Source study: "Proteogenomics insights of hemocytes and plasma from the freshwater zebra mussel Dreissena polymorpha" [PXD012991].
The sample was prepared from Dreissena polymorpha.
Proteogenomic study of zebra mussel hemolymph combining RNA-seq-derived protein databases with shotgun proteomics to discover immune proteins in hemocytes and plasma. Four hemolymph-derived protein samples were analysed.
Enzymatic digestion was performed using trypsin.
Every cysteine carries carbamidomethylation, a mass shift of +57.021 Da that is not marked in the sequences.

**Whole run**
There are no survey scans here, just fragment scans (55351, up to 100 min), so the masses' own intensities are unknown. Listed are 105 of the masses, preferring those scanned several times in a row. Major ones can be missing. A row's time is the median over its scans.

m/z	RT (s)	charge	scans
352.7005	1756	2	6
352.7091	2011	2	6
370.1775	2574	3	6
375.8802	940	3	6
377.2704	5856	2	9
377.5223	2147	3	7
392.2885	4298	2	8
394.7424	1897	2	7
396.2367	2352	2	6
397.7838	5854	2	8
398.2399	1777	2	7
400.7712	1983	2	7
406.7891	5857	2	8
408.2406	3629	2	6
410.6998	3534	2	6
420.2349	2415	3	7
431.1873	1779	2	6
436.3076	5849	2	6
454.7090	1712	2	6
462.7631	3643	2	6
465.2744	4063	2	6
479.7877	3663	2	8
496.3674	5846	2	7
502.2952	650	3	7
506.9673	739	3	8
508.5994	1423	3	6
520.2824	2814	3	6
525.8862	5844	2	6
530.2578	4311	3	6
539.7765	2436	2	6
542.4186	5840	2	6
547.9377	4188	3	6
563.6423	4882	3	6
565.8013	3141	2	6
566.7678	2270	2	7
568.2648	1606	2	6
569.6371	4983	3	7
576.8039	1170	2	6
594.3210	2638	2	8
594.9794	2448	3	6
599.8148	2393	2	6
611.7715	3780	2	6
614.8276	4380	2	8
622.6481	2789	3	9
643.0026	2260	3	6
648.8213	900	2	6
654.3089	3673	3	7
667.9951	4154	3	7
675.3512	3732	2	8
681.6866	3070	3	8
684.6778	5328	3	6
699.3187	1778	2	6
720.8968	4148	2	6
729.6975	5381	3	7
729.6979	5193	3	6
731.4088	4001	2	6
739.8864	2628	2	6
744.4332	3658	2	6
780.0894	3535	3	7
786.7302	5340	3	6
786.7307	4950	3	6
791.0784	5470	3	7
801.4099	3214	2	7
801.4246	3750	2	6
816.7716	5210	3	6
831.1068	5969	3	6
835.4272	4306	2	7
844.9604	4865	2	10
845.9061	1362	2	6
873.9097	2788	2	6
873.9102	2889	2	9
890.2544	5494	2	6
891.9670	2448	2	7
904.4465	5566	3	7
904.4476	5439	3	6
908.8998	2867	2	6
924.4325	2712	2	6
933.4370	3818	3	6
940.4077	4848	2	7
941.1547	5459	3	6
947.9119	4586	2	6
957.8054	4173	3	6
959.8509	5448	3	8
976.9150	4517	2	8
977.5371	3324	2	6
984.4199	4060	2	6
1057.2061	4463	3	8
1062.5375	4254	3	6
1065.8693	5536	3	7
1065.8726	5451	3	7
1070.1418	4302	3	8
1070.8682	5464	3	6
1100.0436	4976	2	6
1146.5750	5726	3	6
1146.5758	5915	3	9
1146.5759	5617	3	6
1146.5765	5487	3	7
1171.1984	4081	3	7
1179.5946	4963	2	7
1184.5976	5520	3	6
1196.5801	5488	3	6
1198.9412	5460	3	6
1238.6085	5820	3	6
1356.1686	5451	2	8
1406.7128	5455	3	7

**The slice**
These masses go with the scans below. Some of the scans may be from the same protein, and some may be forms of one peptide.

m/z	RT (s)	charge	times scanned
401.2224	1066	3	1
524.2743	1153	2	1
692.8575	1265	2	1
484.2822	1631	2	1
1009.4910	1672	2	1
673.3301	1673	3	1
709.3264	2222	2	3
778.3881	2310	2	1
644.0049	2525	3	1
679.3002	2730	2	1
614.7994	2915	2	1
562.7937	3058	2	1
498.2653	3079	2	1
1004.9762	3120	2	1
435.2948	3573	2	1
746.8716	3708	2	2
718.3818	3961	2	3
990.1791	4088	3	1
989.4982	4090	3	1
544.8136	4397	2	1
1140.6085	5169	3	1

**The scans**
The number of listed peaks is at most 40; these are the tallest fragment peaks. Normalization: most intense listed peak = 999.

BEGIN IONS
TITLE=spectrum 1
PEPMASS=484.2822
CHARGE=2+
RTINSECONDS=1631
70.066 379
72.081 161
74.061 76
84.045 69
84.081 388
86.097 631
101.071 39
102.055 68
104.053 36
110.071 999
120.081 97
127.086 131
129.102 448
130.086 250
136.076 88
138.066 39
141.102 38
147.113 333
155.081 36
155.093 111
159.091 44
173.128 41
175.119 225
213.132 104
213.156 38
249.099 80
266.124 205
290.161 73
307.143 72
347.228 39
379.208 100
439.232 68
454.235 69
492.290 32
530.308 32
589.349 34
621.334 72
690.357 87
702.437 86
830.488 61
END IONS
Assignments:
147.113: y1
347.228: y3
589.349: y5
702.437: y6
830.488: y7
266.124: b2
379.208: b3
492.290: b4
621.334: b5
129.102: y1-H2O
130.086: y1-NH3
249.099: b2-NH3
690.357: b6-H2O
84.045: Imm-E-H2O
84.081: Imm-K-NH3
86.097: Imm-L/I
101.071: Imm-Q
102.055: Imm-E
110.071: Imm-H
Proposed sequence: HQIIESIK
Confidence: very high, 99%

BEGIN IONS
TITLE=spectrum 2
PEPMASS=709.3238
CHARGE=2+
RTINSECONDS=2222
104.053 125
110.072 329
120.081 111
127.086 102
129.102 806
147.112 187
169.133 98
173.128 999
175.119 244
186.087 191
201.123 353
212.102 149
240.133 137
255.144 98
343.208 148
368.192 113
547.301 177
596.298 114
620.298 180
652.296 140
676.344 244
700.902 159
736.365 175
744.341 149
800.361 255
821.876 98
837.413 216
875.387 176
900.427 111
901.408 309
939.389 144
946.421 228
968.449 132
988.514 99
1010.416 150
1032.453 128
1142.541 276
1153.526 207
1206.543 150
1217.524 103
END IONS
Assignments:
175.119: y1
343.208: y3
939.389: y8
1010.416: y9
1206.543: y11
652.296: y12²⁺
212.102: b3
255.144: y2-NH3
875.387: y8-CH4SO
946.421: y9-CH4SO
1142.541: y11-CH4SO
620.298: y12-CH4SO²⁺
104.053: Imm-M
Proposed sequence: GGPPVAM(+15.99)AMCSAPR
Confidence: low, 45%
Alternatives: GGPPVAMAM(+15.99)CSAPR - low, 40%
The fragments leave the site open.

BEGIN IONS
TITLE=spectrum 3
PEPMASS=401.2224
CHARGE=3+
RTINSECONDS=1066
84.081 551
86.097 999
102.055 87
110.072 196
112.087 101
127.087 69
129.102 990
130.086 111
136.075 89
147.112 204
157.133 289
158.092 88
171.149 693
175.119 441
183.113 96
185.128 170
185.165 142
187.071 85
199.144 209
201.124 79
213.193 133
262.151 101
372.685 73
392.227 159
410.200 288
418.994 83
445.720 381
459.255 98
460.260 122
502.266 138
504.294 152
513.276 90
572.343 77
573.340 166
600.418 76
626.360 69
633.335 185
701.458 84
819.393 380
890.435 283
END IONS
Assignments:
175.119: y1
262.151: y2
504.294: y4
633.335: y5
819.393: y7
410.200: y7²⁺
890.435: y8
445.720: y8²⁺
502.266: y9²⁺
199.144: b2
158.092: y1-NH3
372.685: y6-H2O²⁺
171.149: a2
157.133: int(LA-CO)
185.128: int(LA)
187.071: int(GE)
84.081: Imm-K-NH3
86.097: Imm-L/I
102.055: Imm-E
112.087: Imm-R-NH3
Proposed sequence: VVLAGEENKSR
Confidence: very high, 99%

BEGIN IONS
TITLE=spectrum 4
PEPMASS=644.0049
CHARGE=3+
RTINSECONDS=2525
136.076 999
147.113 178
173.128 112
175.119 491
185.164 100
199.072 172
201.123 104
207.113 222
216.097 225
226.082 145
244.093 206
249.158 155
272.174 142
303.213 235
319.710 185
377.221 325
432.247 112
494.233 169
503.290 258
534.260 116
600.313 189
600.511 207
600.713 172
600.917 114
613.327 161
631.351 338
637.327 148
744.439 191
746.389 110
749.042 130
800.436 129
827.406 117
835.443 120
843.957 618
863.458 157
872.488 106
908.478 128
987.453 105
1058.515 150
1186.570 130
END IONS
Assignments:
175.119: y1
303.213: y2
503.290: y4
631.351: y5
744.439: y6
872.488: y7
800.436: y13²⁺
843.957: y14²⁺
908.478: y15²⁺
244.093: b2
1058.515: b9
1186.570: b10
613.327: y10-H2O²⁺
835.443: y14-NH3²⁺
226.082: b2-H2O
216.097: a2
173.128: int(SL-CO)
201.123: int(SL)
Proposed sequence: NESSLRELEQLQAEKR
Confidence: very high, 99%

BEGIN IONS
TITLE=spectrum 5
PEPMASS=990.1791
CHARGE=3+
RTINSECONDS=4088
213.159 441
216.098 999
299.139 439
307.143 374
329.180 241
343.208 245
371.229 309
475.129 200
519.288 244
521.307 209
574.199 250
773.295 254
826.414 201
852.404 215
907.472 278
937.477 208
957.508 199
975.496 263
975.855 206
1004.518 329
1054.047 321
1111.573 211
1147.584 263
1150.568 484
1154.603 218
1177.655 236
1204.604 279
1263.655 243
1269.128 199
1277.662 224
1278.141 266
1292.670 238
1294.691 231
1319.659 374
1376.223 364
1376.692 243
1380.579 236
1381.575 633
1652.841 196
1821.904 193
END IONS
Assignments:
519.288: y4
1150.568: y10
1263.655: y11
1821.904: y16
1004.518: y18²⁺
1054.047: y19²⁺
1204.604: y22²⁺
1269.128: y23²⁺
1319.659: y24²⁺
1376.223: y25²⁺
216.098: b2
329.180: b3
852.404: b16²⁺
Proposed sequence: SQLTEDSVVSVSDLDKLSQTSLDSEKR selected as M+2
Confidence: high, 90%

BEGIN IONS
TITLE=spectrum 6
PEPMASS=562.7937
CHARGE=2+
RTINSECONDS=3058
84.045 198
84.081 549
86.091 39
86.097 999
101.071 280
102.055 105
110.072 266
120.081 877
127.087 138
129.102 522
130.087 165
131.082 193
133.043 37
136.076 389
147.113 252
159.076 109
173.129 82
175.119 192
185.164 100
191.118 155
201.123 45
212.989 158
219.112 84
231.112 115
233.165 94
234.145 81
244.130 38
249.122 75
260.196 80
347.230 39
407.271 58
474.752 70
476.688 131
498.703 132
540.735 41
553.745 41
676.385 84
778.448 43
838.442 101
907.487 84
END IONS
Assignments:
147.113: y1
260.196: y2
407.271: y3
838.442: y7
159.076: b2
129.102: y1-H2O
130.087: y1-NH3
474.752: y8-H2O²⁺
131.082: a2
173.129: int(SL-CO)
201.123: int(SL)
84.045: Imm-Q-NH3
84.081: Imm-K-NH3
86.097: Imm-L/I
101.071: Imm-Q
120.081: Imm-F
133.043: Imm-C(cam)
Proposed sequence: SAQACSLFLK
Confidence: very high, 98%

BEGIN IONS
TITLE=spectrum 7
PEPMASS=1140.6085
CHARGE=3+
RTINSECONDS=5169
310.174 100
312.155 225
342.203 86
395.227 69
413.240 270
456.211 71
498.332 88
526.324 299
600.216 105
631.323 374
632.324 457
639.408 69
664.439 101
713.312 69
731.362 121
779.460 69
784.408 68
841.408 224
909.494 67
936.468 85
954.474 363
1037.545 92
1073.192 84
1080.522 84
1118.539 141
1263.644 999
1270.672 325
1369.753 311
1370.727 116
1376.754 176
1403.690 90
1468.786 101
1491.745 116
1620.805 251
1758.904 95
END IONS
Assignments:
310.174: y2
664.439: y5
779.460: y6
1037.545: y8
1263.644: y10
632.324: y10²⁺
1376.754: y11
1491.745: y12
1620.805: y13
413.240: b4
526.324: b5
639.408: b6
1270.672: b12
1369.753: b13
395.227: b4-H2O
342.203: int(LLD)
600.216: int(PEEED)
Proposed sequence: ALLDLISESKAEVVETVEDLPEEEDLKIYK selected as M+2
Confidence: high, 90%

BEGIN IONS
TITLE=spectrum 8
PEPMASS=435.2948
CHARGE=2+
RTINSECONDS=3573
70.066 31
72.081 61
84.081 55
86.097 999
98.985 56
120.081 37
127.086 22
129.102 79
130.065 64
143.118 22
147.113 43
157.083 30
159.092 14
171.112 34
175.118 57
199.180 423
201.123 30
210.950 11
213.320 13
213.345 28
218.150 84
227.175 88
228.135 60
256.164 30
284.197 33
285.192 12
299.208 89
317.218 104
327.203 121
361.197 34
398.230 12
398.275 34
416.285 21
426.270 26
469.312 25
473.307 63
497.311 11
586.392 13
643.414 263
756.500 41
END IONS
Assignments:
147.113: y1
218.150: y2
317.218: y3
416.285: y4
473.307: y5
586.392: y6
643.414: y7
756.500: y8
227.175: b2
284.197: b3
129.102: y1-H2O
201.123: y2-NH3
299.208: y3-H2O
398.275: y4-H2O
199.180: a2
143.118: int(LG-CO)
171.112: int(LG)
228.135: int(GLG)
256.164: int(GVV)
327.203: int(GLGV)
72.081: Imm-V
84.081: Imm-K-NH3
86.097: Imm-L/I
Proposed sequence: LLGLGVVAK
Confidence: very high, 99%

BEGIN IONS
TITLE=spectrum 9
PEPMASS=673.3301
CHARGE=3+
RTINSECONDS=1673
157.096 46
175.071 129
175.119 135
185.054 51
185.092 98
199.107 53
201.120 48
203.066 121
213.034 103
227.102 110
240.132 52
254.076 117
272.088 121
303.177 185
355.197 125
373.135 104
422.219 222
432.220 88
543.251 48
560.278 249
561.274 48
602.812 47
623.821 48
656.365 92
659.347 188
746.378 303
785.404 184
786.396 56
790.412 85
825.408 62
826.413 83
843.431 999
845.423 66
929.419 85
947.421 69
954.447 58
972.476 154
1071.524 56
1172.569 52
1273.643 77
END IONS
Assignments:
175.119: y1
303.177: y2
432.220: y3
560.278: y4
659.347: y5
746.378: y6
843.431: y7
422.219: y7²⁺
972.476: y8
1273.643: y11
203.066: b2
543.251: y4-NH3
185.054: b2-H2O
272.088: b3-H2O
373.135: b4-H2O
929.419: b9-H2O
175.071: a2
157.096: int(PS-CO)
185.092: int(PS)
199.107: int(TP)
227.102: int(PE)
355.197: int(PEK)
656.365: int(PEKTTV)
Proposed sequence: DSSTPEKTTVEPSVQEQR
Confidence: very high, 99%

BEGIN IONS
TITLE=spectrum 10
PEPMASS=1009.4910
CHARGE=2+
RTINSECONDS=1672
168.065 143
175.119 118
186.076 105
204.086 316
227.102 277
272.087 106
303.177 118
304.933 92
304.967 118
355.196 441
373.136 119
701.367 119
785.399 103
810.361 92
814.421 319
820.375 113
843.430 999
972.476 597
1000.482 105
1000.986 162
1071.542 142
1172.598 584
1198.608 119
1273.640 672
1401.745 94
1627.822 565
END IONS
Same neutral mass as scan 9, at another charge and at about the same time. Recurring here: that scan's y1, y2, y7, y8 and y11.
Assignments:
175.119: y1
303.177: y2
843.430: y7
972.476: y8
1071.542: y9
1172.598: y10
1273.640: y11
1401.745: y12
701.367: y12²⁺
1627.822: y14
814.421: y14²⁺
272.087: b3-H2O
373.136: b4-H2O
1000.482: precursor-H2O²⁺
1000.986: precursor-NH3²⁺
227.102: int(PE)
355.196: int(PEK)
Proposed sequence: DSSTPEKTTVEPSVQEQR
Confidence: very high, 99%

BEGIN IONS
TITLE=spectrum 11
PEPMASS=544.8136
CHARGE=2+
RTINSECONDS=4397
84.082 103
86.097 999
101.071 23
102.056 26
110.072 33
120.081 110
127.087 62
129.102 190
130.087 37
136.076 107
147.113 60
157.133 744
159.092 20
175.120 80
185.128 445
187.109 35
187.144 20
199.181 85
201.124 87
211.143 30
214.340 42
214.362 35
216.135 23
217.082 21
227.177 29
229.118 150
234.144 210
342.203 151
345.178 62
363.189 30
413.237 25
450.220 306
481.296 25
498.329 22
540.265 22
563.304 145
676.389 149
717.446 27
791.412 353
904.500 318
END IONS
Assignments:
147.113: y1
234.144: y2
363.189: y3
450.220: y4
563.304: y5
676.389: y6
791.412: y7
904.500: y8
185.128: b2
413.237: b4
129.102: y1-H2O
130.087: y1-NH3
216.135: y2-H2O
345.178: y3-H2O
157.133: a2
199.181: int(LL-CO)
201.124: int(IS)
217.082: int(SE)
227.177: int(LL)
229.118: int(LD)
342.203: int(LLD)
84.082: Imm-K-NH3
86.097: Imm-L/I
102.056: Imm-E
Proposed sequence: ALLDLISESK
Confidence: very high, 99%

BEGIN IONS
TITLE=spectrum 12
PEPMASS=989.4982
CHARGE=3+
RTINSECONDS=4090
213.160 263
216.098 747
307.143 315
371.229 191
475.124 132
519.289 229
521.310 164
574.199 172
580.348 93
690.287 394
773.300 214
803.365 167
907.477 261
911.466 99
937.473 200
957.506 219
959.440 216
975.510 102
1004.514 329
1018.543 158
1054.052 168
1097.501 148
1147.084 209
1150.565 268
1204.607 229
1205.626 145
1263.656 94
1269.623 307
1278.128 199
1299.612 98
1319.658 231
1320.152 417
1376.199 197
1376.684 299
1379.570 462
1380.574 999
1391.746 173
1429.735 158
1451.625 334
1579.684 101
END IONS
Assignments:
519.289: y4
1150.565: y10
1263.656: y11
1391.746: y12
911.466: y16²⁺
1004.514: y18²⁺
1054.052: y19²⁺
1204.607: y22²⁺
1319.658: y24²⁺
1376.199: y25²⁺
216.098: b2
1320.152: y24²⁺ isotope
Proposed sequence: SQLTEDSVVSVSDLDKLSQTSLDSEKR
Confidence: high, 90%

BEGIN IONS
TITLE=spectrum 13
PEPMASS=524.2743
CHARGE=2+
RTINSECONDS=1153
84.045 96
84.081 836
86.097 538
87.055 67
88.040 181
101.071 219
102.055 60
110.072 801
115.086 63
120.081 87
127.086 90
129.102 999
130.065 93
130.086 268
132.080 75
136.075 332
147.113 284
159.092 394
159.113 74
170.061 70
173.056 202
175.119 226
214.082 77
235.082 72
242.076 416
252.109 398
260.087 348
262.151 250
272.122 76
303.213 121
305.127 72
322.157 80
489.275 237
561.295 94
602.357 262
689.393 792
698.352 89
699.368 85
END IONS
Assignments:
147.113: y1
303.213: y2
489.275: y4
602.357: y5
689.393: y6
173.056: b2
260.087: b3
129.102: y1-H2O
130.086: y1-NH3
242.076: b3-H2O
88.040: a1
84.081: Imm-K-NH3
86.097: Imm-L/I
Proposed sequence: DGSVSLADRK
Confidence: very high, 99%

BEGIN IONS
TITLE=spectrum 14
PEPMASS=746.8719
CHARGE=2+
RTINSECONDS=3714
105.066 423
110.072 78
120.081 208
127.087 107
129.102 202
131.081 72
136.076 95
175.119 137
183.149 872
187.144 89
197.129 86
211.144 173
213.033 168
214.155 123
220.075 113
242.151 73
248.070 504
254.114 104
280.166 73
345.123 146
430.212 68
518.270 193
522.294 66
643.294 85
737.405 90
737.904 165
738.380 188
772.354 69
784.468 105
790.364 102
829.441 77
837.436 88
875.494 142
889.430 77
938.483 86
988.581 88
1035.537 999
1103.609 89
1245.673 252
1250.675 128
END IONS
Assignments:
522.294: y4
837.436: y7
938.483: y8
1035.537: y9
518.270: y9²⁺
1245.673: y11
248.070: b2
345.123: b3
129.102: y1-H2O
220.075: a2
183.149: int(PI-CO)
211.144: int(PI)
643.294: int(PTVSEE)
120.081: Imm-F
Proposed sequence: SCPIPTVSEEFVK
Confidence: very high, 99%
Likely co-fragmented peptide: QLFDLKTELGTAR [z=2] - y1 175.119, b2 242.151, y8 875.494, y9 988.581, y10 1103.609, y11 1250.675

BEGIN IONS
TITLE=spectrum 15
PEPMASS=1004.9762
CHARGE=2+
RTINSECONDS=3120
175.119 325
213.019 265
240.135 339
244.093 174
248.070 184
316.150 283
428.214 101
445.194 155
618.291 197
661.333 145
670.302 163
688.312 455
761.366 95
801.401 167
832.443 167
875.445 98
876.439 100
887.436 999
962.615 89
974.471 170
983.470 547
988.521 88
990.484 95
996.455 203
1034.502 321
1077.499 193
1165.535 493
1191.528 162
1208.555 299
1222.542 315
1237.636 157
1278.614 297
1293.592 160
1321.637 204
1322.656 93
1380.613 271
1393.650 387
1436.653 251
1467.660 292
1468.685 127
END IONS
Assignments:
175.119: y1
661.333: y5
887.436: y7
1165.535: y9
1222.542: y10
1293.592: y11
1380.613: y12
1467.660: y13
428.214: b4
316.150: int(DLS)
Proposed sequence: LAQDLSSAGYDPEHYVSR selected as M+1
Confidence: very high, 99%

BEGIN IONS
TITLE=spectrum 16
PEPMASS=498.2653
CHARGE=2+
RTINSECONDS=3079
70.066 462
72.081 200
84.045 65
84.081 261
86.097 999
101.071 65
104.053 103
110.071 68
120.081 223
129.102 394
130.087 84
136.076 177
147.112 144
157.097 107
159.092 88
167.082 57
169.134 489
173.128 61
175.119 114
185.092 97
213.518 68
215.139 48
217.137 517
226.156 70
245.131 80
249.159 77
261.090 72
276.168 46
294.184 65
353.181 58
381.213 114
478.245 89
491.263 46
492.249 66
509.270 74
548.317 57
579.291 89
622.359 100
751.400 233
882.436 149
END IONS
Assignments:
147.112: y1
294.184: y2
381.213: y3
509.270: y4
622.359: y5
751.400: y6
882.436: y7
245.131: b2
129.102: y1-H2O
130.087: y1-NH3
276.168: y2-H2O
491.263: y4-H2O
492.249: y4-NH3
217.137: a2
261.090: int(ME)
84.045: Imm-E-H2O
84.081: Imm-K-NH3
86.097: Imm-L/I
101.071: Imm-Q
104.053: Imm-M
120.081: Imm-F
Proposed sequence: IMEIQSFK
Confidence: very high, 99%

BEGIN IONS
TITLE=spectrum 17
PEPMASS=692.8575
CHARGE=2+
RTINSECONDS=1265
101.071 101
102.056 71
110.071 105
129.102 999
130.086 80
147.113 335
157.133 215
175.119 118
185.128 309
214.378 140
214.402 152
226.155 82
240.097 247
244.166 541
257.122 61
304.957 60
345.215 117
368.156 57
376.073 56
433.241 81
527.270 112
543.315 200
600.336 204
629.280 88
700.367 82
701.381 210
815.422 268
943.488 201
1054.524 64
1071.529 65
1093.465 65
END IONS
Assignments:
147.113: y1
244.166: y2
345.215: y3
543.315: y5
600.336: y6
701.381: y7
815.422: y8
943.488: y9
1071.529: y10
185.128: b2
129.102: y1-H2O
130.086: y1-NH3
226.155: y2-H2O
1054.524: y10-NH3
527.270: y10-H2O²⁺
157.133: a2
257.122: int(QQ)
101.071: Imm-Q
102.056: Imm-E
Proposed sequence: LAEQQNTGPTTPK
Confidence: very high, 99%

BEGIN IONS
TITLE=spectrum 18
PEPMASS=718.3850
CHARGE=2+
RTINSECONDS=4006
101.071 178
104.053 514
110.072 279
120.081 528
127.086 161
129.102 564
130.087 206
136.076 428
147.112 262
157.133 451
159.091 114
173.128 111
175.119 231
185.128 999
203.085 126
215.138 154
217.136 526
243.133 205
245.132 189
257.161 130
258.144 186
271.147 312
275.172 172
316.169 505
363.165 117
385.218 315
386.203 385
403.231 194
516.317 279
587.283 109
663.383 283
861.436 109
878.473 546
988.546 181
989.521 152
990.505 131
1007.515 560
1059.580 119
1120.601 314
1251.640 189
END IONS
Assignments:
147.112: y1
275.172: y2
403.231: y3
516.317: y4
663.383: y5
878.473: y7
1007.515: y8
1120.601: y9
1251.640: y10
185.128: b2
316.169: b3
129.102: y1-H2O
130.087: y1-NH3
257.161: y2-H2O
258.144: y2-NH3
385.218: y3-H2O
386.203: y3-NH3
157.133: a2
203.085: int(AM)
215.138: int(LE-CO)
217.136: int(ML-CO)
243.133: int(LE)
245.132: int(ML)
363.165: int(SQF)
101.071: Imm-Q
104.053: Imm-M
120.081: Imm-F
Proposed sequence: IAMLESQFLQQK
Confidence: very high, 99%

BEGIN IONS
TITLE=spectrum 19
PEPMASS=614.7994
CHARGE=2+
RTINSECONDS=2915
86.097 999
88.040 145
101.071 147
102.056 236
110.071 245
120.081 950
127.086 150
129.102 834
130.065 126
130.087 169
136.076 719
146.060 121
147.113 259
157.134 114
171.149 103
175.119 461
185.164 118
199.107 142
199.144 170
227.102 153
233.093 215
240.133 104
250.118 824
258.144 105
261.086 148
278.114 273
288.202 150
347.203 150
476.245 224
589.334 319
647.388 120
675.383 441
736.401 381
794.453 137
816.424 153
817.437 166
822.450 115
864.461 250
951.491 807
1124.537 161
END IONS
Assignments:
175.119: y1
347.203: y3
476.245: y4
589.334: y5
736.401: y6
864.461: y7
951.491: y8
278.114: b2
261.086: b2-NH3
250.118: a2
86.097: Imm-L/I
101.071: Imm-Q
102.056: Imm-E
120.081: Imm-F
136.076: Imm-Y
Proposed sequence: NYSQFIETAR
Confidence: very high, 99%

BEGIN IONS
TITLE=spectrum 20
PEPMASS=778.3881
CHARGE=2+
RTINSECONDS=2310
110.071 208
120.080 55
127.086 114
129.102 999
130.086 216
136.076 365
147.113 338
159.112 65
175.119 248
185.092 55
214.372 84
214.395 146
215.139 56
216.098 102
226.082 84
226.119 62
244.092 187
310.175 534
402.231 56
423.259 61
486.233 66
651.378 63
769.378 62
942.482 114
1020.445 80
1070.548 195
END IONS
Assignments:
147.113: y1
310.175: y2
423.259: y3
651.378: y5
942.482: y7
1070.548: y8
244.092: b2
486.233: b4
1020.445: b8
129.102: y1-H2O
130.086: y1-NH3
226.082: b2-H2O
216.098: a2
769.378: precursor-H2O²⁺
136.076: Imm-Y
Proposed sequence: NENKQYQDLIYK
Confidence: high, 95%

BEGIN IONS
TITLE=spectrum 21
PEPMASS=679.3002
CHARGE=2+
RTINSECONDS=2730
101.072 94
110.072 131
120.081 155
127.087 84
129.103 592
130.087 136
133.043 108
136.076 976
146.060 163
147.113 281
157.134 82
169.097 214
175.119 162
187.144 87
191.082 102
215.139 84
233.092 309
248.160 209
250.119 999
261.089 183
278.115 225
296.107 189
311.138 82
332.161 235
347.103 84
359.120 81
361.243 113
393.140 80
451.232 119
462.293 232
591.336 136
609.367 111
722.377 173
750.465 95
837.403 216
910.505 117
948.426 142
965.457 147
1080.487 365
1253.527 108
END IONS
Assignments:
147.113: y1
248.160: y2
361.243: y3
462.293: y4
591.336: y5
722.377: y6
837.403: y7
965.457: y8
1080.487: y9
278.115: b2
393.140: b3
129.103: y1-H2O
130.087: y1-NH3
948.426: y8-NH3
261.089: b2-NH3
250.119: a2
187.144: int(TL-CO)
215.139: int(TL)
359.120: int(DQD)
101.072: Imm-Q
136.076: Imm-Y
Proposed sequence: NYDQDMETLTK
Confidence: very high, 99%

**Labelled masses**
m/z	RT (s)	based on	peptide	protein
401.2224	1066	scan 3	VVLAGEENKSR	Protein kinase domain-containing protein (A0A9D4BTK8)
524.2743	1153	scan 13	DGSVSLADRK	Protein kinase domain-containing protein (A0A9D4BTK8)
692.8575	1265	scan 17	LAEQQNTGPTTPK	Exocyst complex component 8 (A0A9D4GQI3)
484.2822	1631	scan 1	HQIIESIK	Exocyst complex component 8 (A0A9D4GQI3)
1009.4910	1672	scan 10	DSSTPEKTTVEPSVQEQR	Protein kinase domain-containing protein (A0A9D4BTK8)
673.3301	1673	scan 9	DSSTPEKTTVEPSVQEQR	Protein kinase domain-containing protein (A0A9D4BTK8)
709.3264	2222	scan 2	GGPPVAM(+15.99)AMCSAPR (site uncertain)	von Willebrand factor A domain-containing protein 5A-like (A0A9D4K8V2)
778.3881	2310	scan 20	NENKQYQDLIYK	Protein kinase domain-containing protein (A0A9D4BTK8)
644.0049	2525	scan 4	NESSLRELEQLQAEKR	Protein kinase domain-containing protein (A0A9D4BTK8)
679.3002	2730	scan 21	NYDQDMETLTK	Protein kinase domain-containing protein (A0A9D4BTK8)
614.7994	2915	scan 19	NYSQFIETAR	Exocyst complex component 8 (A0A9D4GQI3)
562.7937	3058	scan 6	SAQACSLFLK	Exocyst complex component 8 (A0A9D4GQI3)
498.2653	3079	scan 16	IMEIQSFK	Protein kinase domain-containing protein (A0A9D4BTK8)
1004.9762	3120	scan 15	LAQDLSSAGYDPEHYVSR selected as M+1	Exocyst complex component 8 (A0A9D4GQI3)
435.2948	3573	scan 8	LLGLGVVAK	Protein kinase domain-containing protein (A0A9D4BTK8)
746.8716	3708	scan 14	SCPIPTVSEEFVK	von Willebrand factor A domain-containing protein 5A-like (A0A9D4K8V2)
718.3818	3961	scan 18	IAMLESQFLQQK	Protein kinase domain-containing protein (A0A9D4BTK8)
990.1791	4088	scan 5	SQLTEDSVVSVSDLDKLSQTSLDSEKR selected as M+2	Protein kinase domain-containing protein (A0A9D4BTK8)
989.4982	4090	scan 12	SQLTEDSVVSVSDLDKLSQTSLDSEKR	Protein kinase domain-containing protein (A0A9D4BTK8)
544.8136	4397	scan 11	ALLDLISESK	Protein kinase domain-containing protein (A0A9D4BTK8)
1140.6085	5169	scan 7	ALLDLISESKAEVVETVEDLPEEEDLKIYK selected as M+2	Protein kinase domain-containing protein (A0A9D4BTK8)

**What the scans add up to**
- Scans 1, 6, 15, 17 and 19: 5 peptides of Exocyst complex component 8 (DPMN_123023, A0A9D4GQI3). These scans cover residues 6-23, 57-66, 263-275, 391-400 and 526-533 of its 684 residues.
- Scans 2 and 14: 2 peptides of von Willebrand factor A domain-containing protein 5A-like (DPMN_108447, A0A9D4K8V2). These scans cover residues 623-635 and 660-673 of its 675 residues.
- Scans 3, 4, 5, 7, 8, 9, 10, 11, 12, 13, 16, 18, 20 and 21: 12 peptides of Protein kinase domain-containing protein (DPMN_067471, A0A9D4BTK8). These scans cover residues 10-18, 302-376, 672-681, 710-717, 891-901, 920-931, 953-963, 1066-1077 and 1218-1233 of its 1267 residues.